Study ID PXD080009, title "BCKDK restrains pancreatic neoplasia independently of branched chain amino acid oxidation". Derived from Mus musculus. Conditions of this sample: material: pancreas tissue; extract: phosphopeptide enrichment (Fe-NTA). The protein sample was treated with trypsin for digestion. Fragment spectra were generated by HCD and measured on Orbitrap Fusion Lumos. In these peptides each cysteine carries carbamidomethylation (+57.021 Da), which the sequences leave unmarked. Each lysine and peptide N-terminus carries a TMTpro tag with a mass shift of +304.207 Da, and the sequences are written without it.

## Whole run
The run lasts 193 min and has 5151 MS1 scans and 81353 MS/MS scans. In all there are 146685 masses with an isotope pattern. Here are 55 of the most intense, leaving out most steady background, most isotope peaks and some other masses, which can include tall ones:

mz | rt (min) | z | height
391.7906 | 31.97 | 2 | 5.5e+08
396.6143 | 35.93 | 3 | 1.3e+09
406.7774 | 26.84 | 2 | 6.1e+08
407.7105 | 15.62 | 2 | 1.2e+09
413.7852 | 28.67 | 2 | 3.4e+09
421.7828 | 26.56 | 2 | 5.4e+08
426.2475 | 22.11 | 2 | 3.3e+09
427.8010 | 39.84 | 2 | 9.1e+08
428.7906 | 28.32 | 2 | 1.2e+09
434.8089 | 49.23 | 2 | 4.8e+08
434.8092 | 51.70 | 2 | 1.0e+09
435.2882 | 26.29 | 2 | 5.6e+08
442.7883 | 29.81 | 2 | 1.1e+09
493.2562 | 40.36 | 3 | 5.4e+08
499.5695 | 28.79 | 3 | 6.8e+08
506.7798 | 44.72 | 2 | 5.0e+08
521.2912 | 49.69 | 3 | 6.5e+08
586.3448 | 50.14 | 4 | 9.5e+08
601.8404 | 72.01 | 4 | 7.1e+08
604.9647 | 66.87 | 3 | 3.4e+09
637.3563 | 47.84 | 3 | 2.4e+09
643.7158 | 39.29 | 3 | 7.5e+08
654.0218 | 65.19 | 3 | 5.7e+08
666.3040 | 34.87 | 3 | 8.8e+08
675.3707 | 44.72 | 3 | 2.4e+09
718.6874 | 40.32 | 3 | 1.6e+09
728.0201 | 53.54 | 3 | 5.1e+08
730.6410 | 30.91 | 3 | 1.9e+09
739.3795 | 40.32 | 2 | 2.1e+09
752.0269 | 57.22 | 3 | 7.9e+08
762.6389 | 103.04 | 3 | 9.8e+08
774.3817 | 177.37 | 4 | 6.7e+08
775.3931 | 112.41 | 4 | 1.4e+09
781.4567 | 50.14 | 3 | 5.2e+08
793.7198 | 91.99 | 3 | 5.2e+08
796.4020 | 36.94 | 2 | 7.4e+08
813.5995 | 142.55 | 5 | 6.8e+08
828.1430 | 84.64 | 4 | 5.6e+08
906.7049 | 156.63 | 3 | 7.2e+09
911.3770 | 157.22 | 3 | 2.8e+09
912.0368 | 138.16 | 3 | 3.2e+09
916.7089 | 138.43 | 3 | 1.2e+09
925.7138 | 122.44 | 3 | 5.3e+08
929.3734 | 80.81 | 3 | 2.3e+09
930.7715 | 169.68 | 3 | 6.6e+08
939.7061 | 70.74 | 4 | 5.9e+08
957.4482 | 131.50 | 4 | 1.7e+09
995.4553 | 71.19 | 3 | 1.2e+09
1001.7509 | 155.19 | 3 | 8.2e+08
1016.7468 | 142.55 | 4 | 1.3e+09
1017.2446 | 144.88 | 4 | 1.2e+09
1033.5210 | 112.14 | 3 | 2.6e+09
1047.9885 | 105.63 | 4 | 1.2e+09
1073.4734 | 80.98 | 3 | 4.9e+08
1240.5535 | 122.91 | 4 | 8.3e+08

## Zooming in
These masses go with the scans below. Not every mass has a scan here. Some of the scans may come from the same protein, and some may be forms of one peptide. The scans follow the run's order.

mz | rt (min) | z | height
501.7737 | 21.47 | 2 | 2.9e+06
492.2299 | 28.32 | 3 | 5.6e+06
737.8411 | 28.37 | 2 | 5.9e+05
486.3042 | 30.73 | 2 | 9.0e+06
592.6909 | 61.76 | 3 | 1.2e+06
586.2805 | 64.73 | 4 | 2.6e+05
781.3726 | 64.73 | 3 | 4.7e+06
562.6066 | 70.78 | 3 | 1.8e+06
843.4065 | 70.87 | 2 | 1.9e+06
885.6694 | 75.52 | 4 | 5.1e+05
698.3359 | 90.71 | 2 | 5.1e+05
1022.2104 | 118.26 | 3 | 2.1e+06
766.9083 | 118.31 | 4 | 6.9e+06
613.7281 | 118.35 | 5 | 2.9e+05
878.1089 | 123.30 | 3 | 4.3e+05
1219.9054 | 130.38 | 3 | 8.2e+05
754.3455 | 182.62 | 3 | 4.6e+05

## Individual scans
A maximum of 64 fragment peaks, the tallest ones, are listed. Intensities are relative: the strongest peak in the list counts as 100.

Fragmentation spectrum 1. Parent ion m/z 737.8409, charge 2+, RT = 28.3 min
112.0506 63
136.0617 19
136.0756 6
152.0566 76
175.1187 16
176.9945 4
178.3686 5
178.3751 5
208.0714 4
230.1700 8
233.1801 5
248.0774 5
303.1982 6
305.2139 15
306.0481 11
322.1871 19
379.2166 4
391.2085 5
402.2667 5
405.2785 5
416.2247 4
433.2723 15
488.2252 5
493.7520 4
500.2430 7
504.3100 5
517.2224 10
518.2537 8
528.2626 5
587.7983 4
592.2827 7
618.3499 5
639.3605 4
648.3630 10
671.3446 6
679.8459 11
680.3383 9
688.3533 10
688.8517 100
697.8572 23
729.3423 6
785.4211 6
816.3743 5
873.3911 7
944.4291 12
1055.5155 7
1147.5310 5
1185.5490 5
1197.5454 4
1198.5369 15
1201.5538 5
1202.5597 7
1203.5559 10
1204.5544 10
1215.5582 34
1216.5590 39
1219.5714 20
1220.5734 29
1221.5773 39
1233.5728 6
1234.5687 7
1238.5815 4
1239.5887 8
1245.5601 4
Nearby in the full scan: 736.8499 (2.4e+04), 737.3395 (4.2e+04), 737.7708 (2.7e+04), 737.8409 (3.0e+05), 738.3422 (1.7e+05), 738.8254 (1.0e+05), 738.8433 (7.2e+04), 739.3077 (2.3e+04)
Sequence: QAGSHSNS(ph)FR (almost certain)
From: Receptor-type tyrosine-protein phosphatase alpha (Ptpra, P18052)
Identified fragments:
175.12 → y1
322.19 → y2
433.27 → b1
504.31 → b2
648.36 → b4
785.42 → b5
493.75 → b7++
391.21 → y3-H3PO4
592.28 → y5-H3PO4
816.37 → y7-H3PO4
873.39 → y8-H3PO4
944.43 → y9-H3PO4
1055.52 → b8-H3PO4
528.26 → b8-H3PO4++
405.28 → a1
688.85 → prec-H3PO4++
305.21 → intact tag

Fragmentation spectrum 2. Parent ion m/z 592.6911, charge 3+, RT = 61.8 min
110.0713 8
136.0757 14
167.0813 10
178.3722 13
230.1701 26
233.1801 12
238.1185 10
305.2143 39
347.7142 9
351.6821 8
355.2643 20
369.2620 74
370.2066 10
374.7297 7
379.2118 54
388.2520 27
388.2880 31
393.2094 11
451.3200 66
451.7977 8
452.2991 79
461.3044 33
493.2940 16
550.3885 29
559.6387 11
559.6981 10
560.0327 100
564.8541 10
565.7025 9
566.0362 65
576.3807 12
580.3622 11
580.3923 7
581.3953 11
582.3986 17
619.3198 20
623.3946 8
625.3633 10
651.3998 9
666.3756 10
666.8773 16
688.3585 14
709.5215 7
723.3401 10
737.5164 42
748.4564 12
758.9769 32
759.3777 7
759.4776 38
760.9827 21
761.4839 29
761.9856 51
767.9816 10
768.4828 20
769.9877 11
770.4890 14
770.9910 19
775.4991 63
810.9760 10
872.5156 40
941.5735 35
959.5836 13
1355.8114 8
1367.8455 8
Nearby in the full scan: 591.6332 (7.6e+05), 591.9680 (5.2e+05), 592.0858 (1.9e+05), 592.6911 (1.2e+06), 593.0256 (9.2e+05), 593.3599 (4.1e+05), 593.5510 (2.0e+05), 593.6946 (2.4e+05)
Sequence: KPS(ph)PQVK (almost certain)
From: NKAP domain containing 1 (Nkapd1, E9PUQ3)
Identified fragments:
451.32 → y1
550.39 → y2
775.50 → y4
388.25 → y4++
737.52 → b1
369.26 → b1++
941.57 → y6-H3PO4
452.30 → b3-H3PO4++
564.85 → b5-H3PO4++
709.52 → a1
560.03 → prec-H3PO4+++
305.21 → intact tag

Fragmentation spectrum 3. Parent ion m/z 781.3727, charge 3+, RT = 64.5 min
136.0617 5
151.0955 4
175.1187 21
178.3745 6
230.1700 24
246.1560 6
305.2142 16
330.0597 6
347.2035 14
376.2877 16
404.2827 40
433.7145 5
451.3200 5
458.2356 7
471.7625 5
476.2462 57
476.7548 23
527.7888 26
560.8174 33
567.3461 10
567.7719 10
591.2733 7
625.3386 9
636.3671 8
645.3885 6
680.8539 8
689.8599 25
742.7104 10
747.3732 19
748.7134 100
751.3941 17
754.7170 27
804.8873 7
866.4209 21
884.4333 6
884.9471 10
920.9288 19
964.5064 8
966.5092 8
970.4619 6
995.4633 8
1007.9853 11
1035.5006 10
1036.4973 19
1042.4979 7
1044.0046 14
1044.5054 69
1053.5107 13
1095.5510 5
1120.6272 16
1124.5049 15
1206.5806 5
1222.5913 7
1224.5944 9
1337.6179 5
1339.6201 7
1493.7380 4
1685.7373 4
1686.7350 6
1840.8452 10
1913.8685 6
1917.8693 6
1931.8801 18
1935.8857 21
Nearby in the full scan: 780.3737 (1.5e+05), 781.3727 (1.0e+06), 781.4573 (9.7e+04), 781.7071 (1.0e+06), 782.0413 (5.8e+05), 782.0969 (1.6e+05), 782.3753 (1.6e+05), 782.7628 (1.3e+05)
Sequence: VYS(ph)DDEEPKDETAR (almost certain)
From: Membrane-associated progesterone receptor component 1 (Pgrmc1, O55022)
Identified fragments:
175.12 → y1
246.16 → y2
347.20 → y3
476.25 → y4
591.27 → y5
1120.63 → y7
560.82 → y7++
625.34 → y8++
689.86 → y9++
1493.74 → y10
747.37 → y10++
804.89 → y11++
404.28 → b1
567.35 → b2
458.24 → y4-H2O
680.85 → y9-H2O++
1840.85 → y13-H3PO4
920.93 → y13-H3PO4++
636.37 → b3-H3PO4
751.39 → b4-H3PO4
866.42 → b5-H3PO4
995.46 → b6-H3PO4
1124.50 → b7-H3PO4
884.95 → b10-H3PO4++
376.29 → a1
748.71 → prec-H3PO4+++
645.39 → int. PKD
305.21 → intact tag

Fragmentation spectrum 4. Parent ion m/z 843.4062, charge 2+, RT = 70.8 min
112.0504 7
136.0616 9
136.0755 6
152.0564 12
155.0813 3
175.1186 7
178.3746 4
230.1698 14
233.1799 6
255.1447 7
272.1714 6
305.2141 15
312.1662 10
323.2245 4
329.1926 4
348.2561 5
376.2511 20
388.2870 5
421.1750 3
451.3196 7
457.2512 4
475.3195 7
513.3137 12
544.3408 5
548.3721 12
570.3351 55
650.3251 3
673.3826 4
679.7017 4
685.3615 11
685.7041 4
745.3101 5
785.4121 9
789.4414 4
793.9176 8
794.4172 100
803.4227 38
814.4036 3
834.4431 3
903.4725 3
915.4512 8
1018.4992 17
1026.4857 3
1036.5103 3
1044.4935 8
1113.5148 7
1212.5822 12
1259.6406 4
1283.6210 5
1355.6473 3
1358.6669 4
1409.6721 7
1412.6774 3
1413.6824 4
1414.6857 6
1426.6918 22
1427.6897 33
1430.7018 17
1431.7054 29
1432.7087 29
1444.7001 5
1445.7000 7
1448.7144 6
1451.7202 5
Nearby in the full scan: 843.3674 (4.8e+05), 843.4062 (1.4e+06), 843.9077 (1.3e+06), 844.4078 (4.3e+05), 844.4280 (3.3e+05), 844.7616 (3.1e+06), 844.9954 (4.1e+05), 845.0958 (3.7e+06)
Sequence: AVS(ph)ETEDLQGPR (almost certain)
From: AN1-type zinc finger protein 6 (Zfand6, Q9DCH6)
Identified fragments:
175.12 → y1
272.17 → y2
329.19 → y3
457.25 → y4
570.34 → y5
685.36 → y6
814.40 → y7
915.45 → y8
1044.49 → y9
376.25 → b1
475.32 → b2
255.14 → y2-NH3
312.17 → y3-NH3
1026.49 → y9-H2O
1113.51 → y10-H3PO4
1212.58 → y11-H3PO4
544.34 → b3-H3PO4
673.38 → b4-H3PO4
903.47 → b6-H3PO4
1018.50 → b7-H3PO4
1259.64 → b9-H3PO4
348.26 → a1
794.42 → prec-H3PO4++
155.08 → int. GP
305.21 → intact tag

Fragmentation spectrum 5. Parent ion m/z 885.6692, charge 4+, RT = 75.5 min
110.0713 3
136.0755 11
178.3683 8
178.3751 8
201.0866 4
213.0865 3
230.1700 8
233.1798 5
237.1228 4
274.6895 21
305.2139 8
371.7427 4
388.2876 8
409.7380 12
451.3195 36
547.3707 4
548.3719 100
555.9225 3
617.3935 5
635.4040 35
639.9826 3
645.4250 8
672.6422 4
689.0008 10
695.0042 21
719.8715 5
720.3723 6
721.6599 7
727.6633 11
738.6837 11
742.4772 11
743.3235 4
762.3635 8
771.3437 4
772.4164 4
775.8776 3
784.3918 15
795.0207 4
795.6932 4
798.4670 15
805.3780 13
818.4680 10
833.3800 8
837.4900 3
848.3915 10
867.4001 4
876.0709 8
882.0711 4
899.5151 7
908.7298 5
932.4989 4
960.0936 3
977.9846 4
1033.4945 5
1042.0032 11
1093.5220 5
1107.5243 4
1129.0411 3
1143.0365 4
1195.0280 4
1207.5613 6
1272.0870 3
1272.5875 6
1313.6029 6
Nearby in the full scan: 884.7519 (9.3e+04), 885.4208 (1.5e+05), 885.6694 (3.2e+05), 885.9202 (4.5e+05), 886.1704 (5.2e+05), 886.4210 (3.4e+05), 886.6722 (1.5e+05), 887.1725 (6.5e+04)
Sequence: IERDS(ph)REHEEPTTSEMAEETYSPK (almost certain)
From: Insulin-like growth factor-binding protein 5 (Igfbp5, Q07079)
Identified fragments:
451.32 → y1
548.37 → y2
274.69 → y2++
635.40 → y3
798.47 → y4
899.52 → y5
818.47 → b4
409.74 → b4++
833.38 → b10++
555.92 → b10+++
727.66 → b15+++
771.34 → b16+++
795.02 → b17+++
617.39 → y3-H2O
719.87 → b9-H3PO4++
784.39 → b10-H3PO4++
1042.00 → b15-H3PO4++
1107.52 → b16-H3PO4++
1143.04 → b17-H3PO4++
1207.56 → b18-H3PO4++
1272.09 → b19-H3PO4++
201.09 → int. AE
110.07 → Imm-H
136.08 → Imm-Y
305.21 → intact tag
720.37 → b9-H3PO4++ 13C
1272.59 → b19-H3PO4++ 13C

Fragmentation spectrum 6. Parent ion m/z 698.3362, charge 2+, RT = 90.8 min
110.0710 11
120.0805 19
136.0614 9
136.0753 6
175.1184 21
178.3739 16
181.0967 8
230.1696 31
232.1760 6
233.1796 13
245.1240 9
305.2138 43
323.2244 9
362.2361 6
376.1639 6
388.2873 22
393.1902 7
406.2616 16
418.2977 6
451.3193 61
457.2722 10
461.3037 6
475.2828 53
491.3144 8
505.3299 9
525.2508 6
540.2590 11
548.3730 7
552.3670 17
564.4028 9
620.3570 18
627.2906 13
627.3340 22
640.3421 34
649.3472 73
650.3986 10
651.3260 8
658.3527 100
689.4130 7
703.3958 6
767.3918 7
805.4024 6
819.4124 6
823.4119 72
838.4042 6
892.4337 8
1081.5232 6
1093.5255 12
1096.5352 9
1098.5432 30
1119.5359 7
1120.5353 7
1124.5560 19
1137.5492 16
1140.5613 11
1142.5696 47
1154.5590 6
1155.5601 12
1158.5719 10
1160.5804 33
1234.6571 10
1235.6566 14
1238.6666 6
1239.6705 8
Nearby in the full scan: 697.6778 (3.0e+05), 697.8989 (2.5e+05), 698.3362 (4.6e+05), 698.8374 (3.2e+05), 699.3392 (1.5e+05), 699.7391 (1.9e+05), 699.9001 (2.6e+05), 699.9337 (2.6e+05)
Sequence: TS(ph)PVSFMSR (almost certain)
From: Spectrin beta chain, erythrocytic (Sptb, P15508)
Identified fragments:
175.12 → y1
393.19 → y3
540.26 → y4
627.29 → y5
823.41 → y7
406.26 → b1
245.12 → y2-NH3
376.16 → y3-NH3
805.40 → y7-H2O
892.43 → y8-H3PO4
475.28 → b2-H3PO4
838.40 → b5-H2O
649.35 → prec-H3PO4++
120.08 → Imm-F
305.21 → intact tag

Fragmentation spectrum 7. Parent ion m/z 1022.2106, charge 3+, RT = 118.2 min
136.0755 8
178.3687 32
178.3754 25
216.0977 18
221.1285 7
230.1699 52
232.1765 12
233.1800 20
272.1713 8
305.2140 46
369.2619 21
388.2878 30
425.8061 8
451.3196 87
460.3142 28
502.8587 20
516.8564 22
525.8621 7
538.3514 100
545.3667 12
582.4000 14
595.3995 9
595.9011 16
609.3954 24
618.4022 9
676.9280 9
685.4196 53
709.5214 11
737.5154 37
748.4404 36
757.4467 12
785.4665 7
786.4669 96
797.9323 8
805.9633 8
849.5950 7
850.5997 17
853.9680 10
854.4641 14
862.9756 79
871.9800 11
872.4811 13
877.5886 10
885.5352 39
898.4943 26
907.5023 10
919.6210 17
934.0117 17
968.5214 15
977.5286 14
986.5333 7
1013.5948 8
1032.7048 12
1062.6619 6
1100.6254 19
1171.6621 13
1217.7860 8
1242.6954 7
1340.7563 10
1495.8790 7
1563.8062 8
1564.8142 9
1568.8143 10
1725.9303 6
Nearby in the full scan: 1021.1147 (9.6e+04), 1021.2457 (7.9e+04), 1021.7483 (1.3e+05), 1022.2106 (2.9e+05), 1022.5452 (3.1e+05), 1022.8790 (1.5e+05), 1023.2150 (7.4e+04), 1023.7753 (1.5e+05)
Sequence: KLS(ph)IGQYDNDAASQVTFSK (almost certain)
From: Tensin-3 (Tns3, Q5SSZ5)
Identified fragments:
451.32 → y1
538.35 → y2
685.42 → y3
786.47 → y4
885.54 → y5
1013.59 → y6
1100.63 → y7
1171.66 → y8
1242.70 → y9
737.52 → b1
369.26 → b1++
850.60 → b2
425.81 → b2++
919.62 → b3-H3PO4
460.31 → b3-H3PO4++
1032.70 → b4-H3PO4
516.86 → b4-H3PO4++
545.37 → b5-H3PO4++
1217.79 → b6-H3PO4
609.40 → b6-H3PO4++
1495.88 → b8-H3PO4
748.44 → b8-H3PO4++
862.98 → b10-H3PO4++
898.49 → b11-H3PO4++
934.01 → b12-H3PO4++
977.53 → b13-H3PO4++
709.52 → a1
216.10 → int. SQ
136.08 → Imm-Y
305.21 → intact tag

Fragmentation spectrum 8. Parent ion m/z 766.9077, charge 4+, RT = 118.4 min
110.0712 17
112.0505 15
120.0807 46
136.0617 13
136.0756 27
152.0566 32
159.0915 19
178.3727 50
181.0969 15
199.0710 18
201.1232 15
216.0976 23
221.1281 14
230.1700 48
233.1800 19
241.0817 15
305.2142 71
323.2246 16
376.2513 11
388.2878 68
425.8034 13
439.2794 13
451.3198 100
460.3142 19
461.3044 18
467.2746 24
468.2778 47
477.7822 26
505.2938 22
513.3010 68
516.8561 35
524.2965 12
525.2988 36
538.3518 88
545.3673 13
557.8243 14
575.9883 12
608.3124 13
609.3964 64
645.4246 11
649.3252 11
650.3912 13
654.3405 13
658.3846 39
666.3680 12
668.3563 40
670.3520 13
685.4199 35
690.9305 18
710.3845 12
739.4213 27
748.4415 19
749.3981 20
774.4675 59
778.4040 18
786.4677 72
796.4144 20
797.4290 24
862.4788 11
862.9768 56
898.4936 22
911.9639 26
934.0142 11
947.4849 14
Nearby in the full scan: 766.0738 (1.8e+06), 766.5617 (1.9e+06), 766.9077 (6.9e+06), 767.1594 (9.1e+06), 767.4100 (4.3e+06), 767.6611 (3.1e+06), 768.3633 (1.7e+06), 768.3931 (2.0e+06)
Same neutral mass as scan 7, at another charge and at about the same time. Shared peaks include scan 7's b2++, y1, y2, y3 and y4.
Sequence: KLS(ph)IGQYDNDAASQVTFSK (almost certain)
From: Tensin-3 (Tns3, Q5SSZ5)
Identified fragments:
451.32 → y1
538.35 → y2
685.42 → y3
786.47 → y4
425.80 → b2++
658.38 → b6++
797.43 → b8++
911.96 → b10++
947.48 → b11++
460.31 → b3-H3PO4++
516.86 → b4-H3PO4++
545.37 → b5-H3PO4++
609.40 → b6-H3PO4++
690.93 → b7-H3PO4++
748.44 → b8-H3PO4++
862.98 → b10-H3PO4++
898.49 → b11-H3PO4++
934.01 → b12-H3PO4++
201.12 → int. VT
216.10 → int. SQ
120.08 → Imm-F
136.08 → Imm-Y
305.21 → intact tag

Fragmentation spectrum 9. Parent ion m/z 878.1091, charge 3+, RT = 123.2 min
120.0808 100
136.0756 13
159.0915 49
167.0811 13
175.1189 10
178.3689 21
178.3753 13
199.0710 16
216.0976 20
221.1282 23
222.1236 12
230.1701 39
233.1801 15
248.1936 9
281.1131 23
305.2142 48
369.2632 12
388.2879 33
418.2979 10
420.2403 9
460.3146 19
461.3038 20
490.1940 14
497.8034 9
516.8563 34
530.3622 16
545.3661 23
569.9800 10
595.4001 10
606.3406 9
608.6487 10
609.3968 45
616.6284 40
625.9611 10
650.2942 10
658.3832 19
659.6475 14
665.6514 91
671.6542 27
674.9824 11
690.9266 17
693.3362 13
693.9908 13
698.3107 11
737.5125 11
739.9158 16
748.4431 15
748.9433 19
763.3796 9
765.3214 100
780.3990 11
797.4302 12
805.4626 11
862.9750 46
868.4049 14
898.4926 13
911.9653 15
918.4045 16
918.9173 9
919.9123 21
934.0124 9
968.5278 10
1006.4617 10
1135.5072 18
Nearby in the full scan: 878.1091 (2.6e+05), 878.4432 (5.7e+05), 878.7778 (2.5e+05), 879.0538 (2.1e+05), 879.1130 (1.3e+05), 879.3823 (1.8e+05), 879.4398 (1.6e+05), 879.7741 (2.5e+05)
Compared with scan 8, this peptide measures about 432.30 Da lighter. Recurring here: scan 8's b6++, b8++ and b10++.
Sequence: KLS(ph)IGQYDNDAASQVTFS (almost certain)
From: Tensin-3 (Tns3, Q5SSZ5)
Identified fragments:
737.51 → b1
369.26 → b1++
658.38 → b6++
739.92 → b7++
797.43 → b8++
911.97 → b10++
460.31 → b3-H3PO4++
516.86 → b4-H3PO4++
545.37 → b5-H3PO4++
609.40 → b6-H3PO4++
690.93 → b7-H3PO4++
748.44 → b8-H3PO4++
805.46 → b9-H3PO4++
862.98 → b10-H3PO4++
898.49 → b11-H3PO4++
934.01 → b12-H3PO4++
120.08 → Imm-F
136.08 → Imm-Y
305.21 → intact tag
748.94 → b8-H3PO4++ 13C

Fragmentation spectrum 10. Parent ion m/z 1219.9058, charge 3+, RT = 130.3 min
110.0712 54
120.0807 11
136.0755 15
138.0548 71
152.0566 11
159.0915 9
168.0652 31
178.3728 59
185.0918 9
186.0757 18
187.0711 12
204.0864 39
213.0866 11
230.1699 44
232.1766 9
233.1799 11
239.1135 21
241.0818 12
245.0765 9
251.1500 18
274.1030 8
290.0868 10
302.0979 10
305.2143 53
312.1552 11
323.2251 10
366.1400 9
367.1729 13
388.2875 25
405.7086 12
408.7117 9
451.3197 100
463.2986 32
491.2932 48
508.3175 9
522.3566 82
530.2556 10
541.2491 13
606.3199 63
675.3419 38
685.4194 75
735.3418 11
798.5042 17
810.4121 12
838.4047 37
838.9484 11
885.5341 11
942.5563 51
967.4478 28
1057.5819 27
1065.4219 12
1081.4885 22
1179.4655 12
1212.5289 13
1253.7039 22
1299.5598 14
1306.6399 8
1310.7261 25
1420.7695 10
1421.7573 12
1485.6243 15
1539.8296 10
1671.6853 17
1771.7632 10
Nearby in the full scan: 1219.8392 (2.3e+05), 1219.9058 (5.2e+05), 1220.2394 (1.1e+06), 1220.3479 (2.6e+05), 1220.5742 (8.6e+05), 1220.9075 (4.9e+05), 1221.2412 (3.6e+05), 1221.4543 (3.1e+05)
Sequence: WDS(ph)YENMSADGEVLHTQGPVDGSLYAK (almost certain)
From: Tensin-3 (Tns3, Q5SSZ5)
Identified fragments:
451.32 → y1
522.36 → y2
685.42 → y3
798.50 → y4
885.53 → y5
942.56 → y6
1057.58 → y7
1253.70 → y9
1310.73 → y10
1539.83 → y12
838.95 → y13++
491.29 → b1
606.32 → b2
1065.42 → b5
1179.47 → b6
1420.77 → y11-H2O
1421.76 → y11-NH3
675.34 → b3-H3PO4
838.40 → b4-H3PO4
967.45 → b5-H3PO4
1081.49 → b6-H3PO4
1212.53 → b7-H3PO4
1299.56 → b8-H3PO4
1485.62 → b10-H3PO4
1671.69 → b12-H3PO4
463.30 → a1
187.07 → int. AD
239.11 → int. HT
251.15 → int. LH
274.10 → int. SAD
302.10 → int. DGE
312.16 → int. PVD
367.17 → int. HTQ
110.07 → Imm-H
136.08 → Imm-Y
159.09 → Imm-W
305.21 → intact tag

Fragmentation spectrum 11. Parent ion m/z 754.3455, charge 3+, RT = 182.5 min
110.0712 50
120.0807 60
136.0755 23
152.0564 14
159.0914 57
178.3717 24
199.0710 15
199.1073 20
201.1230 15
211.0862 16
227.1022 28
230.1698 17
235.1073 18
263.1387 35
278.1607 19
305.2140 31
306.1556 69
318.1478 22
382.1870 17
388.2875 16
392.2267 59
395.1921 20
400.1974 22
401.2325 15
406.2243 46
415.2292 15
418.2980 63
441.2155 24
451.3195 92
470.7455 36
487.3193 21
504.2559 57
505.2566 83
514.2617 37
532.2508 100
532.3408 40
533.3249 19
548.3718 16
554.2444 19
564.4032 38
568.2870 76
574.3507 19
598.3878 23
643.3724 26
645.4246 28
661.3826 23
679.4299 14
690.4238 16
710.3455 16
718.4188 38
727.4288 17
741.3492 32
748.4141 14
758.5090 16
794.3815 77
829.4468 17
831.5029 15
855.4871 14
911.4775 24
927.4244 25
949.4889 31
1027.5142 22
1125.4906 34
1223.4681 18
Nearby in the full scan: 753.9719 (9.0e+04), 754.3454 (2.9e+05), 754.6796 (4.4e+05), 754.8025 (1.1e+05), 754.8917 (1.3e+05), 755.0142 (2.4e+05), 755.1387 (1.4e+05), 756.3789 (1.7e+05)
Sequence: LS(ph)SS(ph)WESLLPEPAHPF (less likely); else LS(ph)SSWES(ph)LLPEPAHPF (less likely); else LSS(ph)S(ph)WESLLPEPAHPF (less likely); else LSS(ph)SWES(ph)LLPEPAHPF (less likely)
The doubt is over which residue is modified.
From: Spectrin beta chain, erythrocytic (Sptb, P15508)
Identified fragments (first sequence):
263.14 → y2
400.20 → y3
568.29 → y5
794.38 → y7
418.30 → b1
382.19 → y3-H2O
487.32 → b2-H3PO4
574.35 → b3-H3PO4
741.35 → b4-H3PO4
927.42 → b5-H3PO4
1223.47 → b7-H2O
306.16 → int. PAH
395.19 → int. PEPA
532.25 → int. PEPAH
110.07 → Imm-H
120.08 → Imm-F
159.09 → Imm-W
305.21 → intact tag
Another precursor seems to contribute: IEGGSSNVFSMFEQTQIQEFK, charge 4, m/z 754.39; its peaks: y1 451.32, y2 598.39, b4 661.38, y3 727.43, b5 748.41, y4 855.49, b7 949.49

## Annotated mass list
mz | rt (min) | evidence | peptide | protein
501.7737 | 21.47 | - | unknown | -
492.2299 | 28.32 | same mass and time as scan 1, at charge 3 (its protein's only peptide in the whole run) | QAGSHSNS(ph)FR | Ptpra (rests on one peptide)
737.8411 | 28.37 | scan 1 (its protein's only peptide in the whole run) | QAGSHSNS(ph)FR | Ptpra (rests on one peptide)
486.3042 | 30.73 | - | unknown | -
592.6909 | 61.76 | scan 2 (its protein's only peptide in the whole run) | KPS(ph)PQVK | Nkapd1 (rests on one peptide)
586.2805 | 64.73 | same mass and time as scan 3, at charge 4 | VYS(ph)DDEEPKDETAR | Pgrmc1
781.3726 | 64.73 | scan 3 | VYS(ph)DDEEPKDETAR | Pgrmc1
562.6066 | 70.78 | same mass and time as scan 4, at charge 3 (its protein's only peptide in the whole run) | AVS(ph)ETEDLQGPR | Zfand6 (rests on one peptide)
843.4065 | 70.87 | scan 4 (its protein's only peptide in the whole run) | AVS(ph)ETEDLQGPR | Zfand6 (rests on one peptide)
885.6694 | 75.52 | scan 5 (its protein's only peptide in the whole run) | IERDS(ph)REHEEPTTSEMAEETYSPK | Igfbp5 (rests on one peptide)
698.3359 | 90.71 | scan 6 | TS(ph)PVSFMSR | Sptb
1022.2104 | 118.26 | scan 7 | KLS(ph)IGQYDNDAASQVTFSK | Tns3
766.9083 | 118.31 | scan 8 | KLS(ph)IGQYDNDAASQVTFSK | Tns3
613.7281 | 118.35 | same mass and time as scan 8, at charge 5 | KLS(ph)IGQYDNDAASQVTFSK | Tns3
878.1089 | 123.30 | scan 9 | KLS(ph)IGQYDNDAASQVTFS | Tns3
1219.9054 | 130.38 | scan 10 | WDS(ph)YENMSADGEVLHTQGPVDGSLYAK | Tns3
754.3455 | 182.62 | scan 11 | LS(ph)SS(ph)WESLLPEPAHPF (site uncertain) | Sptb

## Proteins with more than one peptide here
- Scans 6 and 11: 2 peptides of Spectrin beta chain, erythrocytic (Sptb, P15508). These scans cover residues 2104-2128 of its 2128 residues.
- Scans 7, 8, 9 and 10: 3 peptides of Tensin-3 (Tns3, Q5SSZ5). These scans cover residues 330-356 and 767-785 of its 1440 residues.